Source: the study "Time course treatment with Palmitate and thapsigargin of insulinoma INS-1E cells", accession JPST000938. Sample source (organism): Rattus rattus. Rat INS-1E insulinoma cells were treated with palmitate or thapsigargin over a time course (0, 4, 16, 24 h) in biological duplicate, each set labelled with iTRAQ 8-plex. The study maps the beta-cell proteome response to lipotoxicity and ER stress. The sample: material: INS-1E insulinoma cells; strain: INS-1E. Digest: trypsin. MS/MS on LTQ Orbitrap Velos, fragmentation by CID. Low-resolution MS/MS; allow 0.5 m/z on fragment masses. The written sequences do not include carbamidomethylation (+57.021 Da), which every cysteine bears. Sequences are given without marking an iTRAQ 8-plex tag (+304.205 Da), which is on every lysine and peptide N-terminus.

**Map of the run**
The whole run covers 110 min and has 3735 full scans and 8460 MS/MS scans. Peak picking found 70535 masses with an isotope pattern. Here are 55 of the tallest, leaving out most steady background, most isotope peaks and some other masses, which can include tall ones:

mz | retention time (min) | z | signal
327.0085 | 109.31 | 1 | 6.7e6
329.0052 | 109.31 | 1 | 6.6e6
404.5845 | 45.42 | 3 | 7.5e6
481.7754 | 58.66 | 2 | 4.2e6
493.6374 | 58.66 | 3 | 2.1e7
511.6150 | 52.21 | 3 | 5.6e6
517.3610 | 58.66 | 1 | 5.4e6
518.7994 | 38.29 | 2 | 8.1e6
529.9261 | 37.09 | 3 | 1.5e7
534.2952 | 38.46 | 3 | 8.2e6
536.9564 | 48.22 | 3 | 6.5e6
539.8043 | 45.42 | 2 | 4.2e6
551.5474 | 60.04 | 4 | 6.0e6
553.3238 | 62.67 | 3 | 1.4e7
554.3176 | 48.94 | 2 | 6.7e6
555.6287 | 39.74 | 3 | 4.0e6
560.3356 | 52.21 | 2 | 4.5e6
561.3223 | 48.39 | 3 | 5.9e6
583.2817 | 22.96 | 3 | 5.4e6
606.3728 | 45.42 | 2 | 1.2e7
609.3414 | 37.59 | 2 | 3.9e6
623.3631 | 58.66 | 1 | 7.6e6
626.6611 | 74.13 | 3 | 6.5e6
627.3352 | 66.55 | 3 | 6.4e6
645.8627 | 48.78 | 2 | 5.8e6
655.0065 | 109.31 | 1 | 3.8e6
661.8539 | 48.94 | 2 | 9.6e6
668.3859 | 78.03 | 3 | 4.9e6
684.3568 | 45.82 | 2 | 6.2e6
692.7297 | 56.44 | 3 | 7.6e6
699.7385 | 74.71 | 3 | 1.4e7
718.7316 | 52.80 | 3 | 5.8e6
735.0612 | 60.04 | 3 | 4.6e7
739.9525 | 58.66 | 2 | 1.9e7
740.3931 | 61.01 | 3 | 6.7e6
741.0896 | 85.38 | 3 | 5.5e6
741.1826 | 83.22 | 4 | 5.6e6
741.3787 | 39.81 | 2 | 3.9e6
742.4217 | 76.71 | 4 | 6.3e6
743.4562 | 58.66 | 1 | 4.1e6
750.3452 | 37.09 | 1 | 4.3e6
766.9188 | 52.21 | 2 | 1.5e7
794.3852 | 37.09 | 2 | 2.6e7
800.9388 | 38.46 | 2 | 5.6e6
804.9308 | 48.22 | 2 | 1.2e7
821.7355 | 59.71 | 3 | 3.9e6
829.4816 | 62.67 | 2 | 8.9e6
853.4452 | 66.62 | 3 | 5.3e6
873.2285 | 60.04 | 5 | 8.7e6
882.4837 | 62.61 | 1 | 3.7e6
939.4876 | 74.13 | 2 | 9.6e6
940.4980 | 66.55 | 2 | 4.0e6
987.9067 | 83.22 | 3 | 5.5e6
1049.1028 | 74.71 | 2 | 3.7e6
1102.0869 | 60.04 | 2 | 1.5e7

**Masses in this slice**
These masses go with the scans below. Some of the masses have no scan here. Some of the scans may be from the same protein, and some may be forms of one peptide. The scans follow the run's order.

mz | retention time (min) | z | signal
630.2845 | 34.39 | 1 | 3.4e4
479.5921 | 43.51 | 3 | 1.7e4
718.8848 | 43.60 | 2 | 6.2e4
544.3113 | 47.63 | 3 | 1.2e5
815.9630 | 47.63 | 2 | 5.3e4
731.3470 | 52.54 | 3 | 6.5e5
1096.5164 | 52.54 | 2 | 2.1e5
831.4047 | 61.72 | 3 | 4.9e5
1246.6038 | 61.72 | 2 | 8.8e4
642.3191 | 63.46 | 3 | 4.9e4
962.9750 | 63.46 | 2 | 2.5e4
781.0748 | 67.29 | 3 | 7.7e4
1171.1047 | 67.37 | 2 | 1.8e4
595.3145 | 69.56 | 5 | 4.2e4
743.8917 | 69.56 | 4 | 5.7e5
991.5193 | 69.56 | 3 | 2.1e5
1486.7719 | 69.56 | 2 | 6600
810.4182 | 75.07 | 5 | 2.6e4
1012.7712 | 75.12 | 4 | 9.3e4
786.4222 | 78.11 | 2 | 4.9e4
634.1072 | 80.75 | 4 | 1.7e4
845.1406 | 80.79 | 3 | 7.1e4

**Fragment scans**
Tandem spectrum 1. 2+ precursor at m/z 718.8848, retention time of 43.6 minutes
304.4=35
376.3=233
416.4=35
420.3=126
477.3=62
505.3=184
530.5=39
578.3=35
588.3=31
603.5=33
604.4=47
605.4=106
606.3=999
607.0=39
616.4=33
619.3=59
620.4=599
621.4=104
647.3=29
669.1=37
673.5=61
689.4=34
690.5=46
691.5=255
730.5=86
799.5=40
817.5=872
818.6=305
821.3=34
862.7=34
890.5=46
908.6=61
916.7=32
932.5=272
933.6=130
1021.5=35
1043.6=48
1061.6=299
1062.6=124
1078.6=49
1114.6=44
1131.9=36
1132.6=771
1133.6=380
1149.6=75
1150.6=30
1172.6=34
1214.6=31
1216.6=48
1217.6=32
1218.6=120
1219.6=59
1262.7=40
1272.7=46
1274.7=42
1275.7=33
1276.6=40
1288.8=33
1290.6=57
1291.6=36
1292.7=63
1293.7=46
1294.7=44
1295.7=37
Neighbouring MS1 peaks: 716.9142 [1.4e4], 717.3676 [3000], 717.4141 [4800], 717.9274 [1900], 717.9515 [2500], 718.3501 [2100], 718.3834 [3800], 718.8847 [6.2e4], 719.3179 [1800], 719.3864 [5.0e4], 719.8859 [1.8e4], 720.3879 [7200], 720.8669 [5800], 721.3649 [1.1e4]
Ranking:
* AEDSGGSLGALR | 0.99
Identified fragments: 376.3 [b1]; 416.4 [y4]; 477.3 [a2]; 505.3 [b2]; 616.4 [y6]; 620.4 [b3]; 621.4 [b3 13C]; 673.5 [y7]; 689.4 [b4-H2O]; 730.5 [y8]; 799.5 [y9-H2O]; 817.5 [y9]; 818.6 [y9 13C]; 821.3 [b6]; 890.5 [b7-H2O]; 908.6 [b7]; 932.5 [y10]; 933.6 [y10 13C]; 1021.5 [b8]; 1043.6 [y11-H2O]; 1061.6 [y11]; 1062.6 [y11 13C]; 1078.6 [b9]; 1149.6 [b10]; 1150.6 [b10 13C]; 1262.7 [b11]

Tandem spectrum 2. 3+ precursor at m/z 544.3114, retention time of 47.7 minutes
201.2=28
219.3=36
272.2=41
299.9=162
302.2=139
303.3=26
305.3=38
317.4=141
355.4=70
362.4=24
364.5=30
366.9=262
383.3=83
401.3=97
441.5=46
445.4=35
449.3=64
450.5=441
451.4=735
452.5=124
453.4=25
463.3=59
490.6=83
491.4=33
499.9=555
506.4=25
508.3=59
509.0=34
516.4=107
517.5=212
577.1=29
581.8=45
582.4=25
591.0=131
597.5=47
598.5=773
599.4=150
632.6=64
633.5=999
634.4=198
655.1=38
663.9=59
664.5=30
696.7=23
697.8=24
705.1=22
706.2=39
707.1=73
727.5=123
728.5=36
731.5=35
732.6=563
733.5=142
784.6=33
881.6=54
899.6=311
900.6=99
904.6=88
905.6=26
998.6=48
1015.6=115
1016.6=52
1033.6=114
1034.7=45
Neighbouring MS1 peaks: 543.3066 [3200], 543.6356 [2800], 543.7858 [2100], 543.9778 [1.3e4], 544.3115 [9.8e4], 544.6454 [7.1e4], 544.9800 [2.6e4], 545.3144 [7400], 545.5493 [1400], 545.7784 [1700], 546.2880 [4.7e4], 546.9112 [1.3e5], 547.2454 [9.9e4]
Ranking:
* GTAVVN[+0.9840]GEFK | 0.98
Identified fragments: 299.9 [y2^2]; 317.4 [b4^2]; 362.4 [b1]; 366.9 [b5^2]; 445.4 [b2-H2O]; 450.5 [y5^2]; 451.4 [y1]; 452.5 [y1 13C]; 463.3 [b2]; 499.9 [y6^2]; 506.4 [a3]; 508.3 [b8-H2O^2]; 516.4 [b3-H2O]; 517.5 [b8^2]; 591.0 [b9^2]; 598.5 [y2]; 599.4 [y2 13C]; 633.5 [b4]; 634.4 [b4 13C]; 727.5 [y3]; 728.5 [y3 13C]; 732.6 [b5]; 733.5 [b5 13C]; 784.6 [y4]; 899.6 [y5]; 900.6 [y5 13C]; 904.6 [b7]; 905.6 [b7 13C]; 998.6 [y6]; 1015.6 [b8-H2O]; 1033.6 [b8]; 1034.7 [b8 13C]

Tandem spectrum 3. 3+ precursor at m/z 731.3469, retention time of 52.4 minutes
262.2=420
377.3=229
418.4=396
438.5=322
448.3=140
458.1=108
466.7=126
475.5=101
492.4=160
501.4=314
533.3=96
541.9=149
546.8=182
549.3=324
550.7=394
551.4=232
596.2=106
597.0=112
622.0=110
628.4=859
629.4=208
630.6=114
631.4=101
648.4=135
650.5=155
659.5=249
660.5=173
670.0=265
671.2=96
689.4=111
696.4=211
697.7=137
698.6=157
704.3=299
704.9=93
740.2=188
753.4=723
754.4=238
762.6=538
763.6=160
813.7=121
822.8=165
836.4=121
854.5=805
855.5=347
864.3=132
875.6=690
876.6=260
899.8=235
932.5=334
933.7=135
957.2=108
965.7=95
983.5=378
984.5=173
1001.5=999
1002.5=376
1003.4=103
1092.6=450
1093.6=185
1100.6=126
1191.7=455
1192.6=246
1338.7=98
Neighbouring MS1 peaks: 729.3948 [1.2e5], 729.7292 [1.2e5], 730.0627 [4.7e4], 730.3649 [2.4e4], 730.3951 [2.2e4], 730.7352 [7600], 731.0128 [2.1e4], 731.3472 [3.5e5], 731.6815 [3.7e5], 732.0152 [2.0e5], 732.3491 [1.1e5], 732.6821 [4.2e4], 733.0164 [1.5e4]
Ranking:
* ITENIGCVM[+15.9949]TGM[+15.9949]TADSR | 0.99
Identified fragments: 262.2 [y2]; 377.3 [y3]; 418.4 [b1]; 438.5 [b5^2]; 448.3 [y4]; 492.4 [y9-H2O^2]; 501.4 [y9^2 or b2-H2O]; 541.9 [y10-H2O^2]; 549.3 [y5]; 550.7 [y10^2]; 622.0 [y11-H2O^2]; 648.4 [b3]; 659.5 [y12^2]; 670.0 [b9^2]; 696.4 [y6]; 740.2 [b11-H2O^2]; 753.4 [y7]; 754.4 [y7 13C]; 762.6 [b4]; 763.6 [b4 13C]; 813.7 [b12-H2O^2]; 822.8 [b12^2]; 836.4 [y8-H2O]; 854.5 [y8]; 855.5 [y8 13C]; 875.6 [b5]; 876.6 [b5 13C]; 932.5 [b6]; 933.7 [b6 13C]; 957.2 [b15-H2O^2]; 1001.5 [y9]; 1002.5 [y9 13C]; 1092.6 [b7]; 1093.6 [b7 13C]; 1100.6 [y10]; 1191.7 [b8]; 1192.6 [b8 13C]; 1338.7 [b9]

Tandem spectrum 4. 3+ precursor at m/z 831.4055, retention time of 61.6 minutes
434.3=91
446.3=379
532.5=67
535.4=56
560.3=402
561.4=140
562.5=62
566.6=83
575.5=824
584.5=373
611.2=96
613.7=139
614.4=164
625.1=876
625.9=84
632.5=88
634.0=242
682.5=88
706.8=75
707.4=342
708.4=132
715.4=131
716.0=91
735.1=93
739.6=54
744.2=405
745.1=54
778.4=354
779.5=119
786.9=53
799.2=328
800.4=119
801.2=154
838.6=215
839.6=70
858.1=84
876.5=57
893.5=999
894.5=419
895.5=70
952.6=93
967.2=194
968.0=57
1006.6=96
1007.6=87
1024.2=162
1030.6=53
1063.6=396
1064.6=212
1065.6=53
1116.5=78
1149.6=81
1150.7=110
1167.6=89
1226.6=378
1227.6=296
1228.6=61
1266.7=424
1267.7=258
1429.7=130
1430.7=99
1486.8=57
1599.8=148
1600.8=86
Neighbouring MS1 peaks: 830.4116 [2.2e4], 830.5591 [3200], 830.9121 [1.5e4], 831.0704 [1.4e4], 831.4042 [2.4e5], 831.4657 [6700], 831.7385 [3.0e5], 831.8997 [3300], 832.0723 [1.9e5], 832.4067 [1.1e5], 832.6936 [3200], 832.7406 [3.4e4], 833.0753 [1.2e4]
Ranking:
* ETFGVNNTVYGIDAM[+15.9949]NPSSR | 0.99
Identified fragments: 434.3 [b1]; 446.3 [y4]; 532.5 [y10^2]; 535.4 [b2]; 560.3 [y5]; 561.4 [y5 13C]; 584.5 [b8^2]; 613.7 [y11^2]; 634.0 [b9^2]; 682.5 [b3]; 707.4 [y6]; 708.4 [y6 13C]; 715.4 [b10^2]; 735.1 [b11-H2O^2]; 739.6 [b4]; 744.2 [b11^2]; 778.4 [y7]; 779.5 [y7 13C]; 800.4 [b12^2]; 838.6 [b5]; 839.6 [b5 13C]; 858.1 [b13^2]; 876.5 [y8-NH3]; 893.5 [y8 or b14^2]; 952.6 [b6]; 967.2 [b15^2]; 1006.6 [y9]; 1024.2 [b16^2]; 1063.6 [y10]; 1064.6 [y10 13C]; 1149.6 [b8-H2O]; 1150.7 [b19-H2O^2 or b8-NH3]; 1167.6 [b8]; 1226.6 [y11]; 1227.6 [y11 13C]; 1266.7 [b9]; 1267.7 [b9 13C]; 1429.7 [b10]; 1430.7 [b10 13C]; 1486.8 [b11]; 1599.8 [b12]; 1600.8 [b12 13C]

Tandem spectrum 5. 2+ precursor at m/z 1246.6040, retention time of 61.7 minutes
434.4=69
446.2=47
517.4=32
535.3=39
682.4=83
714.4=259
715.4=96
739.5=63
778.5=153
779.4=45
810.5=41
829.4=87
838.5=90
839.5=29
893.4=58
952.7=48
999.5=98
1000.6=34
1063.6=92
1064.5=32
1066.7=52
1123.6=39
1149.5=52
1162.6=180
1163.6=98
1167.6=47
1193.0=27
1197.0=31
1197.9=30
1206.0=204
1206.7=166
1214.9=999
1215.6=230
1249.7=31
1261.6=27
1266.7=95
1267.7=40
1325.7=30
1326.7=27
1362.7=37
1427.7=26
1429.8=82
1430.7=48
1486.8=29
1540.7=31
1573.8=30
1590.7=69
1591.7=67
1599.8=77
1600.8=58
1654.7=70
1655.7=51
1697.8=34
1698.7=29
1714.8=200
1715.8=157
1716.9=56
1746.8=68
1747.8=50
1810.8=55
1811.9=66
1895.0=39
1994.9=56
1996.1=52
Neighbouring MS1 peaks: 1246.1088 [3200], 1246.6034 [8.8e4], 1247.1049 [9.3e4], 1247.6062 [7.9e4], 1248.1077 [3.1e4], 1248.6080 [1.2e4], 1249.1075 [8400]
Same neutral mass as scan 4, in a different charge state and at about the same time. Shared peaks include scan 4's b8, b9, b10, b11, b12, y4, y7 and y10.
Ranking:
* ETFGVNNTVYGIDAM[+15.9949]NPSSR | 0.99
Identified fragments: 434.4 [b1]; 446.2 [y4]; 517.4 [b2-H2O]; 535.3 [b2]; 682.4 [b3]; 739.5 [b4]; 778.5 [y7]; 779.4 [y7 13C]; 810.5 [a5]; 838.5 [b5]; 839.5 [b5 13C]; 893.4 [y8]; 952.7 [b6]; 1063.6 [y10]; 1064.5 [y10 13C]; 1066.7 [b7]; 1149.5 [b8-H2O]; 1167.6 [b8]; 1249.7 [b9-NH3]; 1266.7 [b9]; 1267.7 [b9 13C]; 1325.7 [y12]; 1326.7 [y12 13C]; 1429.8 [b10]; 1430.7 [b10 13C]; 1486.8 [b11]; 1540.7 [y14]; 1599.8 [b12]; 1600.8 [b12 13C]; 1654.7 [y15]; 1655.7 [y15 13C]; 1697.8 [b13-NH3]; 1698.7 [b13-NH3 13C]; 1714.8 [b13]; 1715.8 [b13 13C]; 1810.8 [y17]; 1811.9 [y17 13C]

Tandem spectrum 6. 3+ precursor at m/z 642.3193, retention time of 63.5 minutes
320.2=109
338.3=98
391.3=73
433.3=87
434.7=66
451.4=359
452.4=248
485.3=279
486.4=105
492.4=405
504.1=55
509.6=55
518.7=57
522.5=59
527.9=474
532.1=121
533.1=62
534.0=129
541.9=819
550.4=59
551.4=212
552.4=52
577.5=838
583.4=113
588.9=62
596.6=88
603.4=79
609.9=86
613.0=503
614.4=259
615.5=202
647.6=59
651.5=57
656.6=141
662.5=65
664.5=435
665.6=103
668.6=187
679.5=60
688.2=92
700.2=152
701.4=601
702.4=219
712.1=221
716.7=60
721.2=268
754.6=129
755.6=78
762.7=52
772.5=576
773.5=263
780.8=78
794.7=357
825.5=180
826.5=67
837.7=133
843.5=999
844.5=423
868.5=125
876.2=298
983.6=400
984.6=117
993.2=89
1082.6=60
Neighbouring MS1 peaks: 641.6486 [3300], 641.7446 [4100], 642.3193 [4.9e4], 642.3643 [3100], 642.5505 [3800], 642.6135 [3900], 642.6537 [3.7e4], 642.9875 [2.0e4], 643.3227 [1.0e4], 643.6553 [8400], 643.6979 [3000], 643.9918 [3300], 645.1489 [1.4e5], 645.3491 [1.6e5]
Ranking:
* M[+15.9949]VIGM[+15.9949]DVAASEFYR | 0.99
Identified fragments: 320.2 [y2-H2O]; 338.3 [y2]; 485.3 [y3]; 486.4 [y3 13C]; 541.9 [b7^2]; 551.4 [b2]; 552.4 [b2 13C]; 577.5 [b8^2]; 613.0 [b9^2]; 614.4 [y4]; 656.6 [b10^2]; 664.5 [b3]; 665.6 [b3 13C]; 688.2 [y12^2]; 701.4 [y5]; 702.4 [y5 13C]; 712.1 [b11-H2O^2]; 721.2 [b11^2]; 772.5 [y6]; 773.5 [y6 13C]; 794.7 [b12^2]; 843.5 [y7]; 844.5 [y7 13C]; 868.5 [b5]; 876.2 [b13^2]; 983.6 [b6]; 984.6 [b6 13C]; 1082.6 [b7]

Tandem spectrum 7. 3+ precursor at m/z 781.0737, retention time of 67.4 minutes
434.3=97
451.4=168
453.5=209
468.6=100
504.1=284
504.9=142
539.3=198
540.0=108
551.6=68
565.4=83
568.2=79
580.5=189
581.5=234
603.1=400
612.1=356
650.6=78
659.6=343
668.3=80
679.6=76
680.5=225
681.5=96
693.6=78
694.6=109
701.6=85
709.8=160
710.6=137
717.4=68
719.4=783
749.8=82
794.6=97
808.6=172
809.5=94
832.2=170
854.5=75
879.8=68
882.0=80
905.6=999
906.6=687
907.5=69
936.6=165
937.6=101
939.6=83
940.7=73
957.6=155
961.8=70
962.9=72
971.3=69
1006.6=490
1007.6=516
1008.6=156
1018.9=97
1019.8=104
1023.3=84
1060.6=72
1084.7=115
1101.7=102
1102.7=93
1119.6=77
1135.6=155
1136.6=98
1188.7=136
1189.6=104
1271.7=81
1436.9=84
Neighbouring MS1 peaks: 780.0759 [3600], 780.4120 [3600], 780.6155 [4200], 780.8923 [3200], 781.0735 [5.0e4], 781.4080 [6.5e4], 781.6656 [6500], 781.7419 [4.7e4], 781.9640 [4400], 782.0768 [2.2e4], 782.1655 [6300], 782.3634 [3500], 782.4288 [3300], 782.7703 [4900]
Ranking:
* EFVQQAQSLTPQDYNLR | 0.99
Identified fragments: 434.3 [b1]; 453.5 [y7^2]; 504.1 [y8^2]; 551.6 [y9-H2O^2]; 565.4 [y4]; 581.5 [b2]; 603.1 [b8-H2O^2]; 612.1 [b8^2]; 659.6 [b9-H2O^2]; 680.5 [b3 or y5]; 694.6 [y12-H2O^2]; 719.4 [b10^2]; 808.6 [y6 or b4]; 905.6 [y7]; 906.6 [y7 13C]; 936.6 [b5]; 937.6 [b5 13C]; 961.8 [b14-H2O^2]; 1006.6 [y8]; 1007.6 [b6]; 1008.6 [b6 13C]; 1101.7 [y9-H2O]; 1119.6 [y9]; 1135.6 [b7]; 1136.6 [b7 13C]; 1188.7 [y10-H2O]; 1189.6 [y10-H2O 13C]; 1436.9 [b10]

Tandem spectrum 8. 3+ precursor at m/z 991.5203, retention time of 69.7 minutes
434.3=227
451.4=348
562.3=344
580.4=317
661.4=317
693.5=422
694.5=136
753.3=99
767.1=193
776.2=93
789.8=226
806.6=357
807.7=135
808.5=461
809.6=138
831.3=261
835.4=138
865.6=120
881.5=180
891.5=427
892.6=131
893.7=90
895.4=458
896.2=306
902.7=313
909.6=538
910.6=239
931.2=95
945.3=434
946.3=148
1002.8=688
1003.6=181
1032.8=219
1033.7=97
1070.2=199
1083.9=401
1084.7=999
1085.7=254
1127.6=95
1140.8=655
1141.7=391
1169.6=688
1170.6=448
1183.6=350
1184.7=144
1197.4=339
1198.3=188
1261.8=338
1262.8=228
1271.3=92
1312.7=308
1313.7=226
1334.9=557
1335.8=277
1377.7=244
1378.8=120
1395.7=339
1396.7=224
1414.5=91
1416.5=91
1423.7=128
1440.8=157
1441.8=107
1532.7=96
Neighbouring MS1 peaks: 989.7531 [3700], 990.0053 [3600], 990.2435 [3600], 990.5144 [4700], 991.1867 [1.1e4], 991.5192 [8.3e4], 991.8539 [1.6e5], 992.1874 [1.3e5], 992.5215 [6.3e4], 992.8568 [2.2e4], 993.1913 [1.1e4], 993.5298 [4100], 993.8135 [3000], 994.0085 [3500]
Ranking:
* EQVFTPYPEHQEVDYLIEK | 0.99
Identified fragments: 434.3 [b1]; 451.4 [y1]; 562.3 [b2]; 580.4 [y2]; 661.4 [b3]; 693.5 [y3]; 694.5 [y3 13C]; 767.1 [b10^2]; 789.8 [y10^2]; 806.6 [y4]; 807.7 [y4 13C]; 808.5 [b4]; 809.6 [b4 13C]; 831.3 [b11^2]; 881.5 [a5]; 891.5 [b5-H2O]; 892.6 [b5-H2O 13C]; 895.4 [b12^2]; 902.7 [y12^2]; 909.6 [b5]; 910.6 [b5 13C]; 945.3 [b13^2]; 1002.8 [b14^2]; 1032.8 [y14^2]; 1083.9 [b15^2]; 1084.7 [y6]; 1085.7 [y6 13C]; 1140.8 [b16^2]; 1169.6 [b7]; 1170.6 [b7 13C]; 1183.6 [y7]; 1184.7 [y7 13C]; 1197.4 [b17^2]; 1261.8 [b18^2]; 1312.7 [y8]; 1313.7 [y8 13C]; 1377.7 [b9-H2O]; 1378.8 [b9-H2O 13C]; 1395.7 [b9]; 1396.7 [b9 13C]; 1440.8 [y9]; 1441.8 [y9 13C]; 1532.7 [b10]

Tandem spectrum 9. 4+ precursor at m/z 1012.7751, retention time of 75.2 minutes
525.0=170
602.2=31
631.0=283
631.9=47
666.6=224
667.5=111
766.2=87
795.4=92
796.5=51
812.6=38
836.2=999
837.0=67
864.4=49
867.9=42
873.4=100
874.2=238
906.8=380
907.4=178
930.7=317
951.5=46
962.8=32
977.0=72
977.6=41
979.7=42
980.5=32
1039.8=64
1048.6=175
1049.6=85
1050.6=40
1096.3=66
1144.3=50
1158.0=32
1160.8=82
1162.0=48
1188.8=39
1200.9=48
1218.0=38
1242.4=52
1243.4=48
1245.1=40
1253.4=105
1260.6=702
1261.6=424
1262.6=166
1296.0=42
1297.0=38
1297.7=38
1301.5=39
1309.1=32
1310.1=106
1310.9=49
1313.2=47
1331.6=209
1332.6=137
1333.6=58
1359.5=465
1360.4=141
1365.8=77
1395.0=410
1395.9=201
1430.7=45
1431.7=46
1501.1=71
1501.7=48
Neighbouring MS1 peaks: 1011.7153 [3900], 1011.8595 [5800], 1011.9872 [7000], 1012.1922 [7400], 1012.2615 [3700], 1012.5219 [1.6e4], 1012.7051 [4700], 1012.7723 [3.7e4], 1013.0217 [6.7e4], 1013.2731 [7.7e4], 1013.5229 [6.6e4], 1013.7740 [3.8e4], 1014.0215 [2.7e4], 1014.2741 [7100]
Ranking:
* NCGPELQVTNIDKLENALVAPDPGVQTSGSCR | 0.90
Identified fragments: 525.0 [y10^2]; 631.0 [y12^2]; 666.6 [y13^2]; 766.2 [b11^2]; 795.4 [y7]; 796.5 [y7 13C]; 951.5 [y9]; 1039.8 [b13^2]; 1048.6 [y10]; 1049.6 [y10 13C]; 1096.3 [b14^2]; 1160.8 [b15^2]; 1253.4 [b17^2]; 1260.6 [y12]; 1261.6 [y12 13C]; 1310.1 [b18^2]; 1331.6 [y13]; 1332.6 [y13 13C]; 1359.5 [b19^2]; 1395.0 [b20^2]; 1430.7 [y14]; 1431.7 [y14 13C]; 1501.1 [b22^2]

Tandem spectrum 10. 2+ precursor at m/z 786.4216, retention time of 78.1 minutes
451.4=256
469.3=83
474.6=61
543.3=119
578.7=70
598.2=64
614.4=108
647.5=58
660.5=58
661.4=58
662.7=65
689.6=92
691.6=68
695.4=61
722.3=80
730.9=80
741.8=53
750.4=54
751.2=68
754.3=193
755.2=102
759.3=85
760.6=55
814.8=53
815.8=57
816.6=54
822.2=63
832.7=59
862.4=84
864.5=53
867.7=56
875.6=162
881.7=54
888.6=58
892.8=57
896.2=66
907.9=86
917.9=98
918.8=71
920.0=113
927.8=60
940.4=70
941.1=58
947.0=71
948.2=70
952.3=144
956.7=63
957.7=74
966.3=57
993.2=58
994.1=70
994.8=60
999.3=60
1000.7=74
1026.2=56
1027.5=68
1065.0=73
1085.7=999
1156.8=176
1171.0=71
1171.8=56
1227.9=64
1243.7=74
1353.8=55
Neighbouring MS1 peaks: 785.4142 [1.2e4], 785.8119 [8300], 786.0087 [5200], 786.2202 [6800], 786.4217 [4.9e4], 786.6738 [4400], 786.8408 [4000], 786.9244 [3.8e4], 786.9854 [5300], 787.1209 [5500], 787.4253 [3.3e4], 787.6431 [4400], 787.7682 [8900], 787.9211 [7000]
Ranking: unknown

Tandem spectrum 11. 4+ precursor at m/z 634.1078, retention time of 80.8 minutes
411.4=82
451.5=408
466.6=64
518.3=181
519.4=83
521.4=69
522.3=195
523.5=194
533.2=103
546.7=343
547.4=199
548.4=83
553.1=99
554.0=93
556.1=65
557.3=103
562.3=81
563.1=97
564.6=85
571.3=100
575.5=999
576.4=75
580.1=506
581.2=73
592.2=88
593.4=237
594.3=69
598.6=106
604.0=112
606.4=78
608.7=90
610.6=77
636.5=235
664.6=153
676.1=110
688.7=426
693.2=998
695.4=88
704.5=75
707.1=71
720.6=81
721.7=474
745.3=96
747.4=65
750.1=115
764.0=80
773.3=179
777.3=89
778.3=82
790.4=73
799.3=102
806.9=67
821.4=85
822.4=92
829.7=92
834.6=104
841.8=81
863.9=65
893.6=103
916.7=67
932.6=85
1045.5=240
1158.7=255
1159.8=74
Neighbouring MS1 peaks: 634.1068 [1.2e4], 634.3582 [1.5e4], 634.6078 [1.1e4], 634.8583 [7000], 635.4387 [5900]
Ranking:
* SYDFDLIIIGGGSGGLAAAK | 0.99
Identified fragments: 451.5 [y1]; 522.3 [y2]; 546.7 [y10^2]; 575.5 [y11^2 or y3-H2O]; 580.1 [b7^2]; 593.4 [y3]; 594.3 [y3 13C]; 664.6 [y4]; 688.7 [y13^2]; 693.2 [b9^2]; 721.7 [b10^2]; 745.3 [y14^2]; 750.1 [b11^2]; 834.6 [y6]; 932.6 [y17^2 or b5]; 1045.5 [b6]; 1158.7 [b7]; 1159.8 [b7 13C]

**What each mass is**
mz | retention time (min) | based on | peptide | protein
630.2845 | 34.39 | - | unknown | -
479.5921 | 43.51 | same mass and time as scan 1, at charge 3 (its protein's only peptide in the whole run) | AEDSGGSLGALR | Rasal1 (rests on one peptide)
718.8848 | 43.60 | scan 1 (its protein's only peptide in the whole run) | AEDSGGSLGALR | Rasal1 (rests on one peptide)
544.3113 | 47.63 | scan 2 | GTAVVN[+0.9840]GEFK | Prdx3
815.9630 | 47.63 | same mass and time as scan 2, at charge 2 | GTAVVN[+0.9840]GEFK | Prdx3
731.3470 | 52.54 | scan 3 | ITENIGCVM[+15.9949]TGM[+15.9949]TADSR | Psma6
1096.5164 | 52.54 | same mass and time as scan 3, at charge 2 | ITENIGCVM[+15.9949]TGM[+15.9949]TADSR | Psma6
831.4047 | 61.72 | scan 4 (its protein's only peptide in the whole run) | ETFGVNNTVYGIDAM[+15.9949]NPSSR | Eif3j (rests on one peptide)
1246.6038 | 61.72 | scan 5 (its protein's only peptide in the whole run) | ETFGVNNTVYGIDAM[+15.9949]NPSSR | Eif3j (rests on one peptide)
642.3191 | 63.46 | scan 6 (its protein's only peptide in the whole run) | M[+15.9949]VIGM[+15.9949]DVAASEFYR | Eno2 (rests on one peptide)
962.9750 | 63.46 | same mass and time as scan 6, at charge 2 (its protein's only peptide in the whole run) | M[+15.9949]VIGM[+15.9949]DVAASEFYR | Eno2 (rests on one peptide)
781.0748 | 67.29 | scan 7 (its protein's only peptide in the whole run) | EFVQQAQSLTPQDYNLR | Prrc1 (rests on one peptide)
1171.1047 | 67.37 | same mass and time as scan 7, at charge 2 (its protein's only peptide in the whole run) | EFVQQAQSLTPQDYNLR | Prrc1 (rests on one peptide)
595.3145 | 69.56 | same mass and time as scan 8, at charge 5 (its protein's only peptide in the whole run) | EQVFTPYPEHQEVDYLIEK | Tbrg4 (rests on one peptide)
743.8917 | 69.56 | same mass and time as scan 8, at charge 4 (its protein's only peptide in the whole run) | EQVFTPYPEHQEVDYLIEK | Tbrg4 (rests on one peptide)
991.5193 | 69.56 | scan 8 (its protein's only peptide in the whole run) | EQVFTPYPEHQEVDYLIEK | Tbrg4 (rests on one peptide)
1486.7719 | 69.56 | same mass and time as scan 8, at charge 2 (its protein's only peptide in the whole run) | EQVFTPYPEHQEVDYLIEK | Tbrg4 (rests on one peptide)
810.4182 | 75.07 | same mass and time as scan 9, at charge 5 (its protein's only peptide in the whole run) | NCGPELQVTNIDKLENALVAPDPGVQTSGSCR | Tut7 (rests on one peptide)
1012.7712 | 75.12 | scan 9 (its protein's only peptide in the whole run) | NCGPELQVTNIDKLENALVAPDPGVQTSGSCR | Tut7 (rests on one peptide)
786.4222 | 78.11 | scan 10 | unknown | -
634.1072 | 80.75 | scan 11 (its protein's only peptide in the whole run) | SYDFDLIIIGGGSGGLAAAK | Txnrd1 (rests on one peptide)
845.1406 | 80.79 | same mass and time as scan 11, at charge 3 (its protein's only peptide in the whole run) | SYDFDLIIIGGGSGGLAAAK | Txnrd1 (rests on one peptide)